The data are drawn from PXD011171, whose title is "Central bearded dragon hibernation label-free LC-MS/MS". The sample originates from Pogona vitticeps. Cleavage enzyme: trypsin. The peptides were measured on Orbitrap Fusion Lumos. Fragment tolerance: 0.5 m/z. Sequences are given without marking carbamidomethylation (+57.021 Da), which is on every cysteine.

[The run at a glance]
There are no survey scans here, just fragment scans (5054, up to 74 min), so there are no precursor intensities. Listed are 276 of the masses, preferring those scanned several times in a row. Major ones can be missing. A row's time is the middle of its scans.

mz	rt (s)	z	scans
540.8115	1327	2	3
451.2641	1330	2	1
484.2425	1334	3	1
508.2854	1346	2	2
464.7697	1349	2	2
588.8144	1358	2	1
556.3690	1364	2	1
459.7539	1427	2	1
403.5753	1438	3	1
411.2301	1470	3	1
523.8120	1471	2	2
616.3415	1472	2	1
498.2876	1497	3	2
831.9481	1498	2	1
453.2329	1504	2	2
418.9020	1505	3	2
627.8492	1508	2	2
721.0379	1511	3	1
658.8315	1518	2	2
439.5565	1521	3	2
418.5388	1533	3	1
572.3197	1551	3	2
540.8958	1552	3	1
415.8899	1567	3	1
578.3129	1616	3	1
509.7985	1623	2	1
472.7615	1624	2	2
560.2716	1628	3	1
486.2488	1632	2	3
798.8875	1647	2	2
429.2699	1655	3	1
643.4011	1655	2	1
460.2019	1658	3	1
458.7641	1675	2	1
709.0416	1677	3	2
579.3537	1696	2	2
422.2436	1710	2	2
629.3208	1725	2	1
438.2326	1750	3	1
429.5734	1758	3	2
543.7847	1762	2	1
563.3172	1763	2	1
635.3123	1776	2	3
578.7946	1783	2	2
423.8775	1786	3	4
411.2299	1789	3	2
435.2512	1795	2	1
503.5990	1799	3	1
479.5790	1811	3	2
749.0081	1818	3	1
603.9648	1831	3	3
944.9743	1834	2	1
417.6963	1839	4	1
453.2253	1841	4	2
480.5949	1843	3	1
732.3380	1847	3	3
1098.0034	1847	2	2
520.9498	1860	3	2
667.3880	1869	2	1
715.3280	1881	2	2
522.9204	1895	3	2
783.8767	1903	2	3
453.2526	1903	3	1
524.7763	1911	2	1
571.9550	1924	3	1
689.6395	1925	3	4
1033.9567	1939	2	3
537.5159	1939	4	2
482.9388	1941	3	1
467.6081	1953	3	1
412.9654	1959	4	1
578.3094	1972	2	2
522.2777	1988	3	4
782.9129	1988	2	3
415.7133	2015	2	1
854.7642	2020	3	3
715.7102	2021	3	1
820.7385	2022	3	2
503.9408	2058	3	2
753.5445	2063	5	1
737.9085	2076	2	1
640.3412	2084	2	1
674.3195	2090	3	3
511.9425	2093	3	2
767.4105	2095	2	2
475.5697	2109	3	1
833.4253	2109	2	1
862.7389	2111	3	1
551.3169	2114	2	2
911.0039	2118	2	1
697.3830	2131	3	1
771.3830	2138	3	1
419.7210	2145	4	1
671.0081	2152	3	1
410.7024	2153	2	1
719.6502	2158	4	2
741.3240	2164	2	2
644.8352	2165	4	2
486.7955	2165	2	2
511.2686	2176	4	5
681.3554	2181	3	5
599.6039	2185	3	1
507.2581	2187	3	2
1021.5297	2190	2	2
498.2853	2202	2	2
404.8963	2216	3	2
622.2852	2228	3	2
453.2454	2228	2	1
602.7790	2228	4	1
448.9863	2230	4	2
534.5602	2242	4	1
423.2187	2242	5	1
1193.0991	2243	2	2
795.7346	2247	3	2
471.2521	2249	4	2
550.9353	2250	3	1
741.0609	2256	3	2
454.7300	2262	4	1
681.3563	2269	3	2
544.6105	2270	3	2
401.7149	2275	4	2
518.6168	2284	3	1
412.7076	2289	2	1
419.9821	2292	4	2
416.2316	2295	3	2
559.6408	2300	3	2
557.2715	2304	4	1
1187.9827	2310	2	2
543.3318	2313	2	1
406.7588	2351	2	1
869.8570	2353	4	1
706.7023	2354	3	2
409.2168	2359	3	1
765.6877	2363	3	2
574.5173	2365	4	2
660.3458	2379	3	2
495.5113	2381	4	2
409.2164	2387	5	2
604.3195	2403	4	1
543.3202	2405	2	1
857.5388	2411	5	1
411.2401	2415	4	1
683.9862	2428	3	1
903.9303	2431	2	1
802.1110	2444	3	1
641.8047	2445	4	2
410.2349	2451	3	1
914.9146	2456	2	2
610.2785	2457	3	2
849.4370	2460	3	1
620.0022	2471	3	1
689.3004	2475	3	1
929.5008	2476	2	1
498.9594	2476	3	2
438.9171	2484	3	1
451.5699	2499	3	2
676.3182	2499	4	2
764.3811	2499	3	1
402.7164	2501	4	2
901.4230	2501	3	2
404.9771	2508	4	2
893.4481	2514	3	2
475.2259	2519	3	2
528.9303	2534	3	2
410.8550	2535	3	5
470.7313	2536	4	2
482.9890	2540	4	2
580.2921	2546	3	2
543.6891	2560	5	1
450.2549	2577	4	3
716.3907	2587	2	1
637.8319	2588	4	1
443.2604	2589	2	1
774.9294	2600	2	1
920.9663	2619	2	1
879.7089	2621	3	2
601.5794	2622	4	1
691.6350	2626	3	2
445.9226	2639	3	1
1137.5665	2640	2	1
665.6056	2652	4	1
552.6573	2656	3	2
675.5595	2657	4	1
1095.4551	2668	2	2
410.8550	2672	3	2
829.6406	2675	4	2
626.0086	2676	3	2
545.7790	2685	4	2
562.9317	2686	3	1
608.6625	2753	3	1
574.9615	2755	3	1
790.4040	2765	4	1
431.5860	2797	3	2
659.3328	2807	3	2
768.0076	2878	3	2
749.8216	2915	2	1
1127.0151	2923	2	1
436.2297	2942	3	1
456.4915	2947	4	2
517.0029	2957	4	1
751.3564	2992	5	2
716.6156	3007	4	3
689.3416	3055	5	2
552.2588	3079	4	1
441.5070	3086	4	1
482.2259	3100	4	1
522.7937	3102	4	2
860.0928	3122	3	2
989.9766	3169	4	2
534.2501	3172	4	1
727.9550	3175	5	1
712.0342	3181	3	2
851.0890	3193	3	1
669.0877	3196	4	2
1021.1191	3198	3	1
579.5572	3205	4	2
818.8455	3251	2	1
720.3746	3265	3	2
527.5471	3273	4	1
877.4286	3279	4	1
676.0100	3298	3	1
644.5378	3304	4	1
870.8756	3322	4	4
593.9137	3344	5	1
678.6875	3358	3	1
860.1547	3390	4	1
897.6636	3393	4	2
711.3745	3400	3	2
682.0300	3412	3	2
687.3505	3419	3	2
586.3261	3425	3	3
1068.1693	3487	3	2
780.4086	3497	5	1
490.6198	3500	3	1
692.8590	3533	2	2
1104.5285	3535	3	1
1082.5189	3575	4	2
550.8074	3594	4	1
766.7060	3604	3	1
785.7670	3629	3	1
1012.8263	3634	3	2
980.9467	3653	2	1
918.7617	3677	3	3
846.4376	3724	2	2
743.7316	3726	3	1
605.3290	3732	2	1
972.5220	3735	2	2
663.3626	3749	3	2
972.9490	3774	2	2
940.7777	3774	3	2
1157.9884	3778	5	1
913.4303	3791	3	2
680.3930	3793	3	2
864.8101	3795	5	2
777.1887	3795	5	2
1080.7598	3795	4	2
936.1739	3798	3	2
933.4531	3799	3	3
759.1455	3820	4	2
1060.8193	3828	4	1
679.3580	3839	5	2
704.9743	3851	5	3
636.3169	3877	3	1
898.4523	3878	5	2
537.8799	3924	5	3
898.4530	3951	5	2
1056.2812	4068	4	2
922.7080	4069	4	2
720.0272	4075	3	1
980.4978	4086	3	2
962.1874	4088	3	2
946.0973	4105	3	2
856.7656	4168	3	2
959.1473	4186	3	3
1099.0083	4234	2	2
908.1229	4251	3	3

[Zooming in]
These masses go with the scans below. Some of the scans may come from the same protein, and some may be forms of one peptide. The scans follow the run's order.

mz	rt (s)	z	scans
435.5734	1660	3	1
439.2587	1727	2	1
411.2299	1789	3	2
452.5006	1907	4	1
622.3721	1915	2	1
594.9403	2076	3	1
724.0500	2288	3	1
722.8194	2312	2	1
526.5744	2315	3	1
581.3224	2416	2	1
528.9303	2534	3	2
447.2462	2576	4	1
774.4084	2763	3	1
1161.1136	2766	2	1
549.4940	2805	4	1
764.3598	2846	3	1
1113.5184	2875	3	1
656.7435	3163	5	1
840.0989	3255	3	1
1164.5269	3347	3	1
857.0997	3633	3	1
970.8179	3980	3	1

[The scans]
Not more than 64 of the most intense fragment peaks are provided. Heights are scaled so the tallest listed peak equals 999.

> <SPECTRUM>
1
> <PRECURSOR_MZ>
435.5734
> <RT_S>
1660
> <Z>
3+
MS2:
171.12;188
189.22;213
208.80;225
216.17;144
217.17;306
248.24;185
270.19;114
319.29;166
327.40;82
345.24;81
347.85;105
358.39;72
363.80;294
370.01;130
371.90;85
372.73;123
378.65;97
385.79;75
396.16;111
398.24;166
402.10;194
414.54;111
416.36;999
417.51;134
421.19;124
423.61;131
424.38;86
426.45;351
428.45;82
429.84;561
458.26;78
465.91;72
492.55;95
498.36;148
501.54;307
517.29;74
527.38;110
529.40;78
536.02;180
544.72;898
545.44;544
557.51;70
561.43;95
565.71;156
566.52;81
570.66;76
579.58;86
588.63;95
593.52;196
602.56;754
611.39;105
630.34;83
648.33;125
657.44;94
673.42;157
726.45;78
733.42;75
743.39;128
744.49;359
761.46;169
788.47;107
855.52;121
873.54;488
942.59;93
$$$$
Call: TDSKESLKPATK
How sure: 0.99
Runners-up: none
Peak assignments: a(2) (189.22); y(4)^2+ (208.80); b(2) (217.17); y(2) (248.24); y(3) (319.29); y(7)-18^2+ or y(10)^3+ (363.80); y(4) (416.36); y(4) isotope (417.51); precursor-18^3+ (429.84); y(9)^2+ (501.54); y(5)-17 (527.38); b(10)^2+ (529.40); y(10)^2+ (544.72); b(5) (561.43); y(11)^2+ (602.56); b(6)-18 (630.34); b(6) (648.33); y(6) (657.44); y(7)-18 (726.45); a(7) (733.42); b(7)-18 (743.39); y(7) (744.49); b(7) (761.46); y(8) (873.54)

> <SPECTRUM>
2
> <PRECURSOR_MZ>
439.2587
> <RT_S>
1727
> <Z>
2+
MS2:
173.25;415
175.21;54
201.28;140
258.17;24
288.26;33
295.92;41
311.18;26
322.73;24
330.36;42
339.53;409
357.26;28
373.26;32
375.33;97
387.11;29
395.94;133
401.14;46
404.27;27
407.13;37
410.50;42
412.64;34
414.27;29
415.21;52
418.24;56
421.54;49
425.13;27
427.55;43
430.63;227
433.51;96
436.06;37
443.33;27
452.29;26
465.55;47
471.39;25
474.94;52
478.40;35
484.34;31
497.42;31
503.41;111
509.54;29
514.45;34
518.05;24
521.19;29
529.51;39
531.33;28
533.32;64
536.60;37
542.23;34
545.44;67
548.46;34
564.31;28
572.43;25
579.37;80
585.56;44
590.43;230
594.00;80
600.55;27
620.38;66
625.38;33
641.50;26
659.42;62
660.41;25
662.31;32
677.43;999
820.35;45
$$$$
Call: SLSSKTVR
How sure: 0.99
Runners-up: none
Peak assignments: a(2) (173.25); y(1) (175.21); b(2) (201.28); b(3) (288.26); y(6)^2+ (339.53); y(3) (375.33); y(7)^2+ (395.94); precursor-18^2+ (430.63); y(4) or b(5) (503.41); y(5)-18 (572.43); y(5) (590.43); y(6)-18 (659.42); y(6) (677.43)

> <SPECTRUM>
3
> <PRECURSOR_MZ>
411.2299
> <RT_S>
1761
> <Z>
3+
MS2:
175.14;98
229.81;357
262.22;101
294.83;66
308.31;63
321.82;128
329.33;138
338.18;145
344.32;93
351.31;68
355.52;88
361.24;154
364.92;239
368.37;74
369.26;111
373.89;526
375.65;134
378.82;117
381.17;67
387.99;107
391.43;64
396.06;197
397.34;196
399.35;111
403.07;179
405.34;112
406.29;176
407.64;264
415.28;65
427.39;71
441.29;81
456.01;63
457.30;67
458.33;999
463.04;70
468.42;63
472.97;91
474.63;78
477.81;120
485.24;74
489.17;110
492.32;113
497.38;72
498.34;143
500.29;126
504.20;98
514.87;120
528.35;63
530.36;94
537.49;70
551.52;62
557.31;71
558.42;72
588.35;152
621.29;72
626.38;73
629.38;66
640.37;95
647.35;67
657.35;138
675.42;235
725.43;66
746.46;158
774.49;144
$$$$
Call: RKSTDSVPVSR
How sure: 0.98
Runners-up: none
Peak assignments: y(1) (175.14); y(4)^2+ (229.81); y(2) (262.22); b(5)^2+ (294.83); b(6)-18^2+ (329.33); b(6)^2+ (338.18); a(3) (344.32); y(3) (361.24); b(7)-18^2+ (378.82); b(7)^2+ (387.99); precursor-18^3+ (405.34); y(4)-17 (441.29); y(4) (458.33); y(5) (557.31); b(5) (588.35); y(6)-18 (626.38); b(6)-18 (657.35); b(6) (675.42); b(7) (774.49)

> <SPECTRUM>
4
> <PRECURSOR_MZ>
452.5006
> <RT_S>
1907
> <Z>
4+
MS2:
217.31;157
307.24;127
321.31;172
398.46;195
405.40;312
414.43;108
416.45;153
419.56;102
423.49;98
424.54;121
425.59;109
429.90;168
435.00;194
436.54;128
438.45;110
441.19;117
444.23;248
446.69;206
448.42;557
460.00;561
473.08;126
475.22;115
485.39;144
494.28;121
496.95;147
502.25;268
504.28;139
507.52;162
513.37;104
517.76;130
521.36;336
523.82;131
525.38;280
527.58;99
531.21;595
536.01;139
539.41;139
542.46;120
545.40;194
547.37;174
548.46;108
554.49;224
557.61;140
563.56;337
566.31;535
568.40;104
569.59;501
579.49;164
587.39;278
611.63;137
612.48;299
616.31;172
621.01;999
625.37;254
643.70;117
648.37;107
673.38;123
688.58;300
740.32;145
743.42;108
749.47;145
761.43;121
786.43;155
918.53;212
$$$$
Against scan 1, this peptide measures about 502.27 Da heavier. Recurring here: that scan's b(6) and b(7). Shifted by that mass, divided by the ion's charge: scan 1's y(4) to 918.53 (y(9) here), y(4)^2+ to 460.00 (y(9)^2+ here).
Call: TDSKESLKPATKSLSSK
How sure: 0.99
Runners-up: none
Peak assignments: y(3) (321.31); precursor-18^4+ (448.42); y(9)^2+ (460.00); y(5) (521.36); y(10)^2+ (523.82); y(15)^3+ (531.21); y(16)^3+ (569.59); b(6) (648.37); y(13)^2+ (688.58); b(7) (761.43); y(9) (918.53)

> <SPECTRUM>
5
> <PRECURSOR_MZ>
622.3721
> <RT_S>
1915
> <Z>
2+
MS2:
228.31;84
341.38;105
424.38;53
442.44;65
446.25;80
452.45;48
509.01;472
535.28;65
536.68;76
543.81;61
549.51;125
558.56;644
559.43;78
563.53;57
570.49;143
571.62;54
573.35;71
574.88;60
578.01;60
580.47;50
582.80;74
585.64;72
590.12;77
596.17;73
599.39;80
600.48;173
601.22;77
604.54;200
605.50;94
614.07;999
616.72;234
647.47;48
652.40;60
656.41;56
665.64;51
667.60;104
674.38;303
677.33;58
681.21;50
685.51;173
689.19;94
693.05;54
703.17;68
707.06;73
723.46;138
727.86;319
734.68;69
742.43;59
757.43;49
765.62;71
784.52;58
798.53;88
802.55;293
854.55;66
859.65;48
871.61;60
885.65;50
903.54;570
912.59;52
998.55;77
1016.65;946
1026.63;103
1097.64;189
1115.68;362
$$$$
Call: KVLTKDLGGNAK
How sure: 0.99
Runners-up: none
Peak assignments: b(2) (228.31); b(3) (341.38); b(4)-18 (424.38); b(4) (442.44); y(5) (446.25); y(9)^2+ (452.45); y(10)^2+ (509.01); b(11)^2+ or y(11)-18^2+ (549.51); y(11)^2+ (558.56); b(5) (570.49); b(5) isotope (571.62); y(7)-18 (656.41); b(6)-18 (667.60); y(7) (674.38); b(6) (685.51); y(8)-18 (784.52); b(7) (798.53); y(8) (802.55); y(9) (903.54); b(9) (912.59); y(10) (1016.65); b(10) (1026.63); b(11) (1097.64); y(11) (1115.68)

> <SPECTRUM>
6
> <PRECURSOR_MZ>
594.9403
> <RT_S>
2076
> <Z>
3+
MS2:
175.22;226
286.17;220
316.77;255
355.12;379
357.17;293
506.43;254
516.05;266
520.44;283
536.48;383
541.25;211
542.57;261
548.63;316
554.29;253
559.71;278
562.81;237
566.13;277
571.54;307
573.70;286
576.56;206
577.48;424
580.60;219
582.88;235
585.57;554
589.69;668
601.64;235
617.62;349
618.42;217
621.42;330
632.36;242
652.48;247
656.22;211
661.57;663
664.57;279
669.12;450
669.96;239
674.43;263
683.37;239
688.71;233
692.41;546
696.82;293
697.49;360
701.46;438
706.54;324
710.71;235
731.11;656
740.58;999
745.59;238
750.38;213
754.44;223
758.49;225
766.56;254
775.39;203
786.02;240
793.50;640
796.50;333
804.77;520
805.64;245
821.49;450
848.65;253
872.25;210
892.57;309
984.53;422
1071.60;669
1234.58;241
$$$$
Call: SSESASYSYEATGKTSK
How sure: 0.99
Runners-up: none
Peak assignments: b(2) (175.22); b(3)-18 (286.17); y(5) (520.44); y(10)^2+ (536.48); y(16)^3+ (566.13); y(11)^2+ (617.62); y(6) (621.42); b(12)^2+ (632.36); y(12)^2+ (661.57); y(7)-18 (674.43); y(7) (692.41); y(13)^2+ (696.82); y(14)^2+ (740.58); b(15)-18^2+ (766.56); b(15)^2+ (775.39); y(15)^2+ (804.77); y(8) (821.49); y(16)^2+ (848.65); y(9) (984.53); y(10) (1071.60); y(11) (1234.58)

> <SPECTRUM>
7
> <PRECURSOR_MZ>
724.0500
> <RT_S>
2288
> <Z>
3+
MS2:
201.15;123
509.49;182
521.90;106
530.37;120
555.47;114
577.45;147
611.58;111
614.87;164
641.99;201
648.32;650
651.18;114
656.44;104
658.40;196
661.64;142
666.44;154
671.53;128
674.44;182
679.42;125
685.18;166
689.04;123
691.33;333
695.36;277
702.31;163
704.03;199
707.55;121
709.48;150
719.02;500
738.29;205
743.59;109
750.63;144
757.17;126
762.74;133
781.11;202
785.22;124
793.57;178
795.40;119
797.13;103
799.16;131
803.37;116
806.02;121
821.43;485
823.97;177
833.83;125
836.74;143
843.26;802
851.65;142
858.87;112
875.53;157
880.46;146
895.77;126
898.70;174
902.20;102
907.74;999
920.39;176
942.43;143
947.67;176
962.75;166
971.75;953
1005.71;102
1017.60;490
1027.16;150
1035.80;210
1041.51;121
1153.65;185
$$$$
Call: VEKEGQRPTQPVYQIQNR
How sure: 0.99
Runners-up: none
Peak assignments: a(2) (201.15); y(8)^2+ (509.49); y(4) (530.37); b(10)^2+ (577.45); y(16)^3+ (648.32); y(5) (658.40); b(12)-18^2+ or b(17)^3+ (666.44); y(17)^3+ (691.33); y(12)^2+ (750.63); b(13)^2+ (757.17); y(6) (821.43); y(14)^2+ (843.26); y(15)^2+ (907.74); y(7) (920.39); y(16)^2+ (971.75); y(8) (1017.60); b(10) (1153.65)

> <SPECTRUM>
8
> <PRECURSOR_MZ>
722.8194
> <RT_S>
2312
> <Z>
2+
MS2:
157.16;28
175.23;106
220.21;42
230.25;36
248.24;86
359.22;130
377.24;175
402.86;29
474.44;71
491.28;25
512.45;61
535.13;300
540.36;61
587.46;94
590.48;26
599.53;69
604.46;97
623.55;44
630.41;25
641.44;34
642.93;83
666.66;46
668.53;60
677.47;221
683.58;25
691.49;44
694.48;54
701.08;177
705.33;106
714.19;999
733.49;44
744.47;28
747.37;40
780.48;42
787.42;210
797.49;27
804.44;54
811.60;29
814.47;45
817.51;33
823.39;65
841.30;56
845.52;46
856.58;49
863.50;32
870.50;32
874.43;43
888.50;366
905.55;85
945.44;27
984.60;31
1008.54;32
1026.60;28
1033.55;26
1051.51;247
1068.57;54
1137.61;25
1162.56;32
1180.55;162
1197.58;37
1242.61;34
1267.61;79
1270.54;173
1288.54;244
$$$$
Call: CSEYTAEICRR
How sure: 0.99
Runners-up: none
Peak assignments: y(1)-18 (157.16); y(1) (175.23); a(2) (220.21); b(2)-18 (230.25); b(2) (248.24); b(3)-18 (359.22); b(3) (377.24); y(6)^2+ (402.86); y(3) (491.28); y(8)^2+ (535.13); b(4) (540.36); y(4)-17 (587.46); y(9)^2+ (599.53); y(4) (604.46); b(5) (641.44); y(10)^2+ (642.93); b(6)-18 (694.48); precursor-18^2+ (714.19); y(5) (733.49); y(6)-17 (787.42); y(6) (804.44); b(7)-18 (823.39); b(7) (841.30); y(7)-17 (888.50); y(7) (905.55); y(8)-17 (1051.51); y(8) (1068.57); y(9)-17 (1180.55); y(9) (1197.58); a(10) (1242.61); y(10)-17 (1267.61); b(10) (1270.54)

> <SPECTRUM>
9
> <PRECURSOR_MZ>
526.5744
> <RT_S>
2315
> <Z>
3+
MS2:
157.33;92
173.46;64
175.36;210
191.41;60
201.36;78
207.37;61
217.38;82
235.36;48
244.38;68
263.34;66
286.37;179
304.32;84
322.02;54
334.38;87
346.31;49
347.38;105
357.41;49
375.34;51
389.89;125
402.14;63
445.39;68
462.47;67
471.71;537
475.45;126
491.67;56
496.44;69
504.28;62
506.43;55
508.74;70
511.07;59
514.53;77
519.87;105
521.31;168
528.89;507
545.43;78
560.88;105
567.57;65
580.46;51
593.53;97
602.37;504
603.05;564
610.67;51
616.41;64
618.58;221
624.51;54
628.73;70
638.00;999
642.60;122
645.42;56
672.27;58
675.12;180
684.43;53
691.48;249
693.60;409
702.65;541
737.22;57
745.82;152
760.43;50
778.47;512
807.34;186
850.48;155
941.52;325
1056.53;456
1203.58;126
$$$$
Call: SSEAFDYSSEKATR
How sure: 0.99
Runners-up: none
Peak assignments: y(1)-18 or b(2)-18 (157.33); y(1) or b(2) (175.36); b(3) (304.32); y(6)^2+ (346.31); y(3) (347.38); b(4) (375.34); y(7)^2+ (389.89); y(10)^3+ (402.14); y(8)^2+ (471.71); y(4) (475.45); b(5)-18 (504.28); y(9)-18^2+ (519.87); y(9)^2+ (528.89); y(10)-18^2+ (593.53); y(10)^2+ (602.37); b(11)^2+ (616.41); y(11)^2+ (638.00); y(6) (691.48); b(13)-18^2+ or y(12)-18^2+ (693.60); y(12)^2+ or b(13)^2+ (702.65); y(13)^2+ (745.82); y(7) (778.47); y(8) (941.52); y(9) (1056.53); y(10) (1203.58)

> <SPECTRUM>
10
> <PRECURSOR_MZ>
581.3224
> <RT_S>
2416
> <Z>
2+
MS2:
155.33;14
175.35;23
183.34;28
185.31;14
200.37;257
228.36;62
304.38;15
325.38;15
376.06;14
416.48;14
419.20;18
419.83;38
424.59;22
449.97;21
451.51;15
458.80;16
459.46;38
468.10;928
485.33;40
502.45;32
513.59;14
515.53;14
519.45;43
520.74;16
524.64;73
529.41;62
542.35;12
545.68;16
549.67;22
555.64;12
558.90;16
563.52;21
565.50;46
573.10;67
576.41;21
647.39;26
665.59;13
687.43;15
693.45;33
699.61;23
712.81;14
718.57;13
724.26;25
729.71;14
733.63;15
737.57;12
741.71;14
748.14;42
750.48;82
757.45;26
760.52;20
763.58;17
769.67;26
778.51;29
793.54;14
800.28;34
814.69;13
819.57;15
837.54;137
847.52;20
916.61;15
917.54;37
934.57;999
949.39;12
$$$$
Call: NLPSGKNYLR
How sure: 0.99
Runners-up: none
Peak assignments: a(2) (200.37); y(8)^2+ (468.10); y(4) (565.50); y(6) (750.48); y(7) (837.54); y(8)-17 (917.54); y(8) (934.57)

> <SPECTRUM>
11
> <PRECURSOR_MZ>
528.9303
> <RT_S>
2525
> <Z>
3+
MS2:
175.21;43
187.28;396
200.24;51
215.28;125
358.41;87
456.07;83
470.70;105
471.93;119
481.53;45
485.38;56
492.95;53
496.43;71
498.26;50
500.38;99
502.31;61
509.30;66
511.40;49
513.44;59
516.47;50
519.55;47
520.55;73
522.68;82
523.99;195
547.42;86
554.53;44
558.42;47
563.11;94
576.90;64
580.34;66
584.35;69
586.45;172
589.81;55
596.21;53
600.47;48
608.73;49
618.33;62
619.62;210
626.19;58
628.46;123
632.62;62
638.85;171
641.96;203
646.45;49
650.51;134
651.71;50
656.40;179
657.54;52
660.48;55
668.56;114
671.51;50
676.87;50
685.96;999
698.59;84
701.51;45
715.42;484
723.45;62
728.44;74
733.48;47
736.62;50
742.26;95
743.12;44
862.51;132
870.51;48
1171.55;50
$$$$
Call: TLAQGDHFPAGEVSR
How sure: 0.99
Runners-up: none
Peak assignments: y(1) (175.21); a(2) (187.28); b(2) (215.28); y(7)^2+ (358.41); y(9)^2+ (500.38); y(5) (547.42); b(6) or y(11)^2+ (586.45); y(6)-18 (600.47); y(12)^2+ (650.51); y(13)^2+ (685.96); y(7) (715.42); b(7) (723.45); y(14)-18^2+ (733.48); y(14)^2+ (742.26); y(8) (862.51); b(8) (870.51)

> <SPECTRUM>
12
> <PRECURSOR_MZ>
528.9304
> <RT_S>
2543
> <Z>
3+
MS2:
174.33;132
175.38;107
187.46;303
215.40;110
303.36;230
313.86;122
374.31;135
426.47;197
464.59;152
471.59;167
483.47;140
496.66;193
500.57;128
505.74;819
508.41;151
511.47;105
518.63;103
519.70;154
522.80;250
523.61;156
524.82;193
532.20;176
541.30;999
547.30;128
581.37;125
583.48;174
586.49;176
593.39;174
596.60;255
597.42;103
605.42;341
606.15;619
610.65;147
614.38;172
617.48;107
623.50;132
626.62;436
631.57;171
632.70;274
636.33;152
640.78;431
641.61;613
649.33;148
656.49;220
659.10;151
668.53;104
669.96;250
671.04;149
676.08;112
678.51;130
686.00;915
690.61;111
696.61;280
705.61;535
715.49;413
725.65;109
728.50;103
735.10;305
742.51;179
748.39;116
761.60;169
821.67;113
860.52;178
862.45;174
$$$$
Same precursor as scan 11 and at about the same time. The peaks in common include scan 11's y(5), y(7), y(8), y(9)^2+, y(13)^2+ and y(14)^2+.
Call: TLAQGDHFPAGEVSR
How sure: 0.90
Runners-up: none
Peak assignments: y(9)^2+ (500.57); b(10)^2+ (519.70); y(5) (547.30); y(13)^2+ (686.00); b(14)^2+ (705.61); y(7) (715.49); y(14)^2+ (742.51); y(8) (862.45)

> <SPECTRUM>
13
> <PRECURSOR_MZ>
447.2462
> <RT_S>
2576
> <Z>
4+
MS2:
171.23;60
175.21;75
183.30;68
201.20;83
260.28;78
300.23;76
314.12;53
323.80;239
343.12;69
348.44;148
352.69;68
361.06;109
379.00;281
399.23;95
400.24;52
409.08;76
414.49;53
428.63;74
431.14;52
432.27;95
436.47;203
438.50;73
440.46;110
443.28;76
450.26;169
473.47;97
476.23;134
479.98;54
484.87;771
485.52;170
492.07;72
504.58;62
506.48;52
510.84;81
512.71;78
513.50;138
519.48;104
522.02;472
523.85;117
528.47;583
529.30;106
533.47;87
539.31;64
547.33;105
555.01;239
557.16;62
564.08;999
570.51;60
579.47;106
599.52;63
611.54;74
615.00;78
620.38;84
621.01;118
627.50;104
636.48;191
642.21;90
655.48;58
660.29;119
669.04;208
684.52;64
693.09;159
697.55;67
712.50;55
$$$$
Call: NSFTPLASPDTVKRPR
How sure: 0.99
Runners-up: none
Peak assignments: y(1) (175.21); y(8)^3+ (323.80); y(6)^2+ (379.00); b(4)-18 (432.27); y(7)^2+ (436.47); b(4) (450.26); y(8)^2+ (484.87); y(9)^2+ (528.47); b(5) (547.33); y(10)^2+ (564.08); y(11)^2+ (620.38); y(5) (655.48); b(6) (660.29); y(12)^2+ (669.04)

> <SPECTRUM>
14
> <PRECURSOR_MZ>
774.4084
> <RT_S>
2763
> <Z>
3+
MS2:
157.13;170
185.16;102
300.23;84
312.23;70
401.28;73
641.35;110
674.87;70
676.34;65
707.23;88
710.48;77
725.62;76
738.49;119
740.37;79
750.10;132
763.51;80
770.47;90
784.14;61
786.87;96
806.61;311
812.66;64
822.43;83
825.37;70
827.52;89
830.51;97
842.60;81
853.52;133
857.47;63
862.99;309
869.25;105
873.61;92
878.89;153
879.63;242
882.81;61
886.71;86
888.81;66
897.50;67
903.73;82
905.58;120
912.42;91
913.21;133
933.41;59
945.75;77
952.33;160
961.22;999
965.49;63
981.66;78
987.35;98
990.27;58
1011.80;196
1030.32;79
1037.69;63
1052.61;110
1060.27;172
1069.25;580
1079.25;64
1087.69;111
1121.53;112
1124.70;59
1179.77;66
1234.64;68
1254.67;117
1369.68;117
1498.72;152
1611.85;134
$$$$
Call: AIDTPVIIEDSDAKDNIAKHR
How sure: 0.99
Runners-up: none
Peak assignments: a(2) or y(1)-18 (157.13); b(2) (185.16); b(3) (300.23); y(2) (312.23); b(4) (401.28); y(17)^3+ (641.35); y(18)^3+ (674.87); y(12)-18^2+ (676.34); b(7) (710.48); y(6) (738.49); y(13)^2+ (750.10); y(14)^2+ (806.61); y(7) (853.52); y(15)^2+ (862.99); y(16)-18^2+ (903.73); y(16)^2+ (912.42); y(17)^2+ (961.22); y(8) (981.66); y(18)^2+ (1011.80); y(9) (1052.61); y(19)-18^2+ (1060.27); y(19)^2+ (1069.25); y(11) (1254.67); y(12) (1369.68); y(13) (1498.72); y(14) (1611.85)

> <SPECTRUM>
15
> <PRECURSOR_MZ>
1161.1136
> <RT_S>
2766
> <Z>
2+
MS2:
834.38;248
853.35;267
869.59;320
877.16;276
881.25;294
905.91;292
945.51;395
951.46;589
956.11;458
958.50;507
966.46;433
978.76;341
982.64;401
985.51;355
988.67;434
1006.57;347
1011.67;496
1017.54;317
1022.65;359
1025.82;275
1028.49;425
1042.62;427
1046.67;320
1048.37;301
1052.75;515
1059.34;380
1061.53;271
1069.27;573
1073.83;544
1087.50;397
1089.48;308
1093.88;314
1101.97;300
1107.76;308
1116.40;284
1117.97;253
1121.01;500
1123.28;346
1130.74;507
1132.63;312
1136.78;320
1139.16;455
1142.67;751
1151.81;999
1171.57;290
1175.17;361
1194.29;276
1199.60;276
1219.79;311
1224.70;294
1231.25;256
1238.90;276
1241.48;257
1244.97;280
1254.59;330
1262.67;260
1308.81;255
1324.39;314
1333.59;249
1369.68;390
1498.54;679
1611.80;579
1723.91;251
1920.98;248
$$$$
Same neutral mass as scan 14, in a different charge state and at about the same time. The peaks in common include that scan's y(7), y(9), y(11), y(12), y(13), y(14), y(18)^2+ and y(19)^2+.
Call: AIDTPVIIEDSDAKDNIAKHR
How sure: 0.99
Runners-up: none
Peak assignments: y(7) (853.35); b(17)^2+ (905.91); y(18)^2+ (1011.67); y(9) (1052.75); y(19)^2+ (1069.27); precursor-18^2+ (1151.81); y(11) (1254.59); y(12) (1369.68); y(13) (1498.54); y(14) (1611.80); y(17) (1920.98)

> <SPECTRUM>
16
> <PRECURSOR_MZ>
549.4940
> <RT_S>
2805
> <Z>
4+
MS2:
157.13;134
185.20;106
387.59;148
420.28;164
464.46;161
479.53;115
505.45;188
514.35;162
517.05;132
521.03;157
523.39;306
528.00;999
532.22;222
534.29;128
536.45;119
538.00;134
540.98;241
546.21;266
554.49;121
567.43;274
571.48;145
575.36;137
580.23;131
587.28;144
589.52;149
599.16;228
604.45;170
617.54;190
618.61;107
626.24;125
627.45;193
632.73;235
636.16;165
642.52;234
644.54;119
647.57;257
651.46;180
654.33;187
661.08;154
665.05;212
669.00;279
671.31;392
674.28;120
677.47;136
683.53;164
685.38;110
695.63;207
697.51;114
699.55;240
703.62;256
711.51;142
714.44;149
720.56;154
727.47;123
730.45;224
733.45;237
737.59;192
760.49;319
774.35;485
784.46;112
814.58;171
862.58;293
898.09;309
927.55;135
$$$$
Call: SPDTASYHYEADKYFGSEK
How sure: 0.99
Runners-up: none
Peak assignments: a(2) (157.13); b(2) (185.20); y(4) (420.28); y(5) or b(10)-18^2+ (567.43); y(10)^2+ (587.28); y(11)^2+ (669.00); y(17)^3+ (671.31); y(6) (730.45); b(13)^2+ (733.45); y(12)^2+ (737.59); y(14)^2+ (862.58); y(15)^2+ (898.09)

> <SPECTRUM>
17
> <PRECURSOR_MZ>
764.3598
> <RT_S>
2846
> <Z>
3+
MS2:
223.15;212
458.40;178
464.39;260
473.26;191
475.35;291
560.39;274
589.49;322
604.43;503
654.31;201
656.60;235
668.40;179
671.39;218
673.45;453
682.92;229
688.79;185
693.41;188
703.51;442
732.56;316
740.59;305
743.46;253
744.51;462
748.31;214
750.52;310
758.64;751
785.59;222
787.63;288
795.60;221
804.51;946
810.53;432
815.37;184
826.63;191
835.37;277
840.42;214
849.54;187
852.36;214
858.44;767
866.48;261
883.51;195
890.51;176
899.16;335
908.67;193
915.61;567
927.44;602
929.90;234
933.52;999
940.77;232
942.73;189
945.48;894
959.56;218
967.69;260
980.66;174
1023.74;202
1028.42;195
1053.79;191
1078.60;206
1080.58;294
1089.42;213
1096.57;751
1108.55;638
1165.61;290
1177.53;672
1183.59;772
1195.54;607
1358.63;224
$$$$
Call: TTRSPEADSYSYETVEQVTK
How sure: 0.99
Runners-up: none
Peak assignments: b(9)^2+ (473.26); y(4) (475.35); b(11)-18^2+ (589.49); y(5) (604.43); b(6)-18 (654.31); y(6) (703.51); b(7) (743.46); b(13)^2+ (744.51); precursor-18^3+ (758.64); y(7) (804.51); y(14)^2+ (810.53); b(8)-18 (840.42); b(8) (858.44); b(9)-18 (927.44); y(8) (933.52); b(9) (945.48); y(9)-18 (1078.60); y(9) (1096.57); b(10) (1108.55); y(10)-18 (1165.61); b(11)-18 (1177.53); y(10) (1183.59); b(11) (1195.54); b(12) (1358.63)

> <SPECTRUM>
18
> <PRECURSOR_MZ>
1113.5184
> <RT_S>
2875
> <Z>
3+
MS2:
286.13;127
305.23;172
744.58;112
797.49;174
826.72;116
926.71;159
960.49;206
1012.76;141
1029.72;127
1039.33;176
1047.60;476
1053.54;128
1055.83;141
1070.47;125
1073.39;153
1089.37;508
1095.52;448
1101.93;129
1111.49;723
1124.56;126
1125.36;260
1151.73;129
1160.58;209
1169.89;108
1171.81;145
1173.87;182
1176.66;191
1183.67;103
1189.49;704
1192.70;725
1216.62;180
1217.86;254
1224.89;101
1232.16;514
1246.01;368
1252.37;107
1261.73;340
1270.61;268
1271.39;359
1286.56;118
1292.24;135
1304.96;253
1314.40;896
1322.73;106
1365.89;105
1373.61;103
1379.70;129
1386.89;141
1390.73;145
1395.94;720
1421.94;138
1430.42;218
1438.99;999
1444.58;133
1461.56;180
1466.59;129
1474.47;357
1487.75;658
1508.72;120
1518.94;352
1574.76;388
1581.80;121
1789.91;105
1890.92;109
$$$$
Against scan 6, this peptide measures about 1555.73 Da heavier. Moved by the same mass, divided by the ion's charge: scan 6's y(10)^2+ to 1314.40 (y(24)^2+ here), y(11)^2+ to 1395.94 (y(25)^2+ here), y(12)^2+ to 1438.99 (y(26)^2+ here), y(13)^2+ to 1474.47 (y(27)^2+ here).
Call: SSESASYSYEATGKTSKSPETISYSYEITGK
How sure: 0.99
Runners-up: none
Peak assignments: b(3)-18 (286.13); y(3) (305.23); y(13)^2+ (744.58); y(7) (797.49); b(18)^2+ (926.71); y(8) (960.49); y(19)-18^2+ (1029.72); b(20)^2+ (1039.33); y(9) (1047.60); y(29)^3+ (1055.83); b(10)-18 (1073.39); y(20)^2+ (1089.37); y(21)^2+ (1124.56); y(10) (1160.58); y(22)^2+ (1189.49); y(11) (1261.73); y(23)^2+ (1270.61); y(24)^2+ (1314.40); y(12)-17 (1373.61); y(25)-18^2+ (1386.89); y(12) (1390.73); y(25)^2+ (1395.94); y(26)-18^2+ (1430.42); y(26)^2+ (1438.99); b(27)^2+ (1461.56); y(27)^2+ (1474.47); y(13) (1487.75); b(28)-18^2+ (1508.72); y(14) (1574.76); y(16) (1789.91); y(17) (1890.92)

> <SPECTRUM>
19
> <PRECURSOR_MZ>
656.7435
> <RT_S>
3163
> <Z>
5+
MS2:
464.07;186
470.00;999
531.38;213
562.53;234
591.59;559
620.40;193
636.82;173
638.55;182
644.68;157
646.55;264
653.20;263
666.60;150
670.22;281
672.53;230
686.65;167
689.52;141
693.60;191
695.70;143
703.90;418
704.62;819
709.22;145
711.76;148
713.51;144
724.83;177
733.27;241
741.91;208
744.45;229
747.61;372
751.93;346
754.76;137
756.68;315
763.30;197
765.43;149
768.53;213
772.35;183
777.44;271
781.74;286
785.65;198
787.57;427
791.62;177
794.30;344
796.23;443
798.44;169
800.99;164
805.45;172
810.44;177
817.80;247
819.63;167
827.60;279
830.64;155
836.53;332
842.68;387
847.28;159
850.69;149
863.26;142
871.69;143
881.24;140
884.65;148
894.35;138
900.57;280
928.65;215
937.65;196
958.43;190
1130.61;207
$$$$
Call: SRDSILDITEKDAGSTPSPQGSITIPRPQGR
How sure: 0.90
Runners-up: none
Peak assignments: y(15)^3+ or a(5) (531.38); y(11)^2+ (591.59); b(6) (672.53); y(14)^2+ (747.61); b(7) (787.57); y(23)^3+ (794.30); y(15)^2+ (796.23); b(16)-18^2+ (836.53); b(17)^2+ (894.35); b(8) (900.57); b(18)^2+ (937.65); b(10) (1130.61)

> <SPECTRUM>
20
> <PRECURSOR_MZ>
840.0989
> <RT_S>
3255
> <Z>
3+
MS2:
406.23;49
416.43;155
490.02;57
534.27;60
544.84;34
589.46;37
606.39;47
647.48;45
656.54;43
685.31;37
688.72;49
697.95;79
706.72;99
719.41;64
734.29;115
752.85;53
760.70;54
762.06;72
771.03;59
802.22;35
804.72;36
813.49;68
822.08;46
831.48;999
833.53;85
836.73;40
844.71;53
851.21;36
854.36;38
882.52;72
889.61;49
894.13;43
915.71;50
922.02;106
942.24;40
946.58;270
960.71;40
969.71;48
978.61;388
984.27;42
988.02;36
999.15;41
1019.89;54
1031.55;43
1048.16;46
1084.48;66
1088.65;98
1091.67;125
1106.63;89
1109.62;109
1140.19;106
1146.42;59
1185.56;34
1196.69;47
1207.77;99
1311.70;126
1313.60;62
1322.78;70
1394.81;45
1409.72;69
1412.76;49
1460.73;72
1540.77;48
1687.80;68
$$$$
Call: KVPQGPPEIYSDTQFPSLQSTAK
How sure: 0.99
Runners-up: none
Peak assignments: y(4) (406.23); y(8)^2+ (416.43); y(5) (534.27); b(6)-18 (589.46); b(12)^2+ (656.54); b(13)^2+ (706.72); y(7) (734.29); b(14)^2+ (771.03); y(8)-18 (813.49); y(8) (831.48); b(8) (833.53); b(15)^2+ (844.71); b(9) (946.58); y(9) (978.61); y(10)-18 or y(20)-18^2+ (1088.65); b(10)-18 or b(20)-18^2+ (1091.67); y(10) (1106.63); b(10) (1109.62); b(11) (1196.69); y(11) (1207.77); b(12) (1311.70); y(12) (1322.78); b(13)-18 (1394.81); y(13) (1409.72); b(13) (1412.76); b(14) (1540.77); b(15) (1687.80)

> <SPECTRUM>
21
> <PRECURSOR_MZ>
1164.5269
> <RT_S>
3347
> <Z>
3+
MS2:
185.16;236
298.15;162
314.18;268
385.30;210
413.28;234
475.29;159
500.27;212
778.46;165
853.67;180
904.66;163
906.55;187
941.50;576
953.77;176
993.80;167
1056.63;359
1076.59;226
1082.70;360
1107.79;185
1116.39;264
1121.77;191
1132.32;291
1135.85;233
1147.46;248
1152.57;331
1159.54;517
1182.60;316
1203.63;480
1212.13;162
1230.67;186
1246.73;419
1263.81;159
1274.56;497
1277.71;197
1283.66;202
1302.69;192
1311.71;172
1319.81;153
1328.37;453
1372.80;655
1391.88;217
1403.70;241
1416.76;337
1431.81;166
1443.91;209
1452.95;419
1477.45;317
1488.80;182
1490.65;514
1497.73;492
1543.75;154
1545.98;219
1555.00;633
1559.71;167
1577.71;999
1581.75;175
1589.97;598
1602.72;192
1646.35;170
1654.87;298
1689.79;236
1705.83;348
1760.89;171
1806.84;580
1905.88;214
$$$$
Compared with scan 9, this peptide measures about 1913.86 Da heavier. Shared peaks include scan 9's y(4), y(7), y(8), y(9) and y(10).
Call: SPEADSYSYETVEQVTKSSEAFDYSSEKATR
How sure: 0.99
Runners-up: none
Peak assignments: b(2) (185.16); b(3) (314.18); b(4) (385.30); y(4) (475.29); b(5) (500.27); y(7) (778.46); y(15)^2+ (853.67); y(8) (941.50); y(17)^2+ (953.77); y(9) (1056.63); y(30)^3+ or b(21)-18^2+ (1135.85); y(10) (1203.63); y(22)^2+ (1246.73); y(11) (1274.56); y(23)^2+ (1328.37); y(12) (1403.70); y(25)^2+ (1452.95); y(13) (1490.65); y(14)-18 (1559.71); y(14) (1577.71); y(28)^2+ (1589.97); y(15) (1705.83); y(16) (1806.84); y(17) (1905.88)

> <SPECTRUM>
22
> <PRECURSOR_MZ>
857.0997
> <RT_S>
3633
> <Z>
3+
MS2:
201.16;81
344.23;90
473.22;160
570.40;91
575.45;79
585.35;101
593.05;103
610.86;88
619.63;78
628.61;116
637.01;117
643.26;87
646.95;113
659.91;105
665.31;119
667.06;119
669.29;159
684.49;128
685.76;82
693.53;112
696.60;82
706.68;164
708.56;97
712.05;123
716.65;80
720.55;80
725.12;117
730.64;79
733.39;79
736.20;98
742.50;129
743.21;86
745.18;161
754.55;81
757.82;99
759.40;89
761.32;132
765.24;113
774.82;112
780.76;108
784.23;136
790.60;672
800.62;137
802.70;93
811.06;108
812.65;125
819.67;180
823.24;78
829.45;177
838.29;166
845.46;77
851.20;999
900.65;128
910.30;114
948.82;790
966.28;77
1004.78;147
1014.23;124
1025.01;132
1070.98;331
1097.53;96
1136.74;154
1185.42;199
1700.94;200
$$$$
Call: ISPMDEPVPDSESPFEKVLSPLR
How sure: 0.99
Runners-up: none
Peak assignments: b(2) (201.16); y(5) (585.35); y(11)^2+ (637.01); y(6) (684.49); y(13)^2+ (745.18); y(21)^3+ (790.60); y(14)^2+ (802.70); y(7) (812.65); y(22)^3+ (819.67); y(16)^2+ (900.65); y(17)^2+ (948.82); b(9) (966.28); y(18)-18^2+ (1004.78); y(19)^2+ (1070.98); y(20)^2+ (1136.74); y(21)^2+ (1185.42); y(15) (1700.94)

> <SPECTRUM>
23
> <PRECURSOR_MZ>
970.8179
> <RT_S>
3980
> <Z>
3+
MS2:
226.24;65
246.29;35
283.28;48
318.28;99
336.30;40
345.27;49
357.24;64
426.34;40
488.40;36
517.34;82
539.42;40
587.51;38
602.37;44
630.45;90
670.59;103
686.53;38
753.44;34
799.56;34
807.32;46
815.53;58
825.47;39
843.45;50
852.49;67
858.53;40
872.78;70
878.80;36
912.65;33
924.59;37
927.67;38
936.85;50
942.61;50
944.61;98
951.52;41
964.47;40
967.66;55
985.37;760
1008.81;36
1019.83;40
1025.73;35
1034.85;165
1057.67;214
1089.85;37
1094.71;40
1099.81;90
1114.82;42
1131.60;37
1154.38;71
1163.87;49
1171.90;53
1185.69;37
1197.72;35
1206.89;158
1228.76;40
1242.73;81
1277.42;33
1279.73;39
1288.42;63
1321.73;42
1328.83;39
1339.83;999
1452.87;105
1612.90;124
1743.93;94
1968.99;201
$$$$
Call: TSFYSQEVPQMCIPGKIEEVVLEAR
How sure: 0.99
Runners-up: none
Peak assignments: y(2) (246.29); b(3)-18 (318.28); b(3) (336.30); y(3)-18 (357.24); y(4) (488.40); y(5) (587.51); y(12)^2+ (670.59); y(6) (686.53); y(7) (815.53); b(7) (843.45); y(15)^2+ (872.78); y(8) (944.61); y(17)^2+ (985.37); y(18)-18^2+ (1025.73); y(18)^2+ (1034.85); y(9) (1057.67); y(10) (1185.69); y(21)-18^2+ (1197.72); y(21)^2+ (1206.89); y(11) (1242.73); y(22)^2+ (1288.42); y(12)-18 (1321.73); y(12) (1339.83); y(13) (1452.87); y(14) (1612.90); y(15) (1743.93); y(17) (1968.99)

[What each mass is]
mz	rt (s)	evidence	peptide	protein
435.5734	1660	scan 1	TDSKESLKPATK	MAP1B
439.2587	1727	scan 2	SLSSKTVR	MAP1B
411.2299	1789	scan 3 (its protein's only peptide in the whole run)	RKSTDSVPVSR	TACC2 (rests on one peptide)
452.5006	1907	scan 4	TDSKESLKPATKSLSSK	MAP1B
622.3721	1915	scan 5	KVLTKDLGGNAK	IDH3A
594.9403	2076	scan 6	SSESASYSYEATGKTSK	MAP1B
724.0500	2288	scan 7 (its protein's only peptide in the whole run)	VEKEGQRPTQPVYQIQNR	SMG9 (rests on one peptide)
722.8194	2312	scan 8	CSEYTAEICRR	IDH3A
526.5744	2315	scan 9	SSEAFDYSSEKATR	MAP1B
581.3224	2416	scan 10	NLPSGKNYLR	PRDX6
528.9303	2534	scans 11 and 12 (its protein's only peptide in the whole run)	TLAQGDHFPAGEVSR	ERP29 (rests on one peptide)
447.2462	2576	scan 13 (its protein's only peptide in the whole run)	NSFTPLASPDTVKRPR	PFKFB2 (rests on one peptide)
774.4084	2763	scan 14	AIDTPVIIEDSDAKDNIAKHR	MAP1B
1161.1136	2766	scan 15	AIDTPVIIEDSDAKDNIAKHR	MAP1B
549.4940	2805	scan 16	SPDTASYHYEADKYFGSEK	MAP1B
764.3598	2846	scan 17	TTRSPEADSYSYETVEQVTK	MAP1B
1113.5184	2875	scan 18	SSESASYSYEATGKTSKSPETISYSYEITGK	MAP1B
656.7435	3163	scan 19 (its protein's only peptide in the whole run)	SRDSILDITEKDAGSTPSPQGSITIPRPQGR	DENND1A (rests on one peptide)
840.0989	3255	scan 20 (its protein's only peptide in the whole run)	KVPQGPPEIYSDTQFPSLQSTAK	CDV3 (rests on one peptide)
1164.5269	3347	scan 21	SPEADSYSYETVEQVTKSSEAFDYSSEKATR	MAP1B
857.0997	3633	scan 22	ISPMDEPVPDSESPFEKVLSPLR	MAP1B
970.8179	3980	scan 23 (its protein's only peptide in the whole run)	TSFYSQEVPQMCIPGKIEEVVLEAR	AGL (rests on one peptide)

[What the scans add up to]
- Scans 1, 2, 4, 6, 9, 14, 15, 16, 17, 18, 21 and 22: 11 peptides of Microtubule-associated protein 1B (MAP1B, A0A6J0TBL4). These scans cover residues 537-556, 1346-1389, 1903-1967 and 1988-2006 of its 2400 residues.
- Scans 5 and 8: 2 peptides of Isocitrate dehydrogenase [NAD] subunit, mitochondrial (IDH3A, A0A6J0T351). These scans cover residues 338-360 of its 365 residues.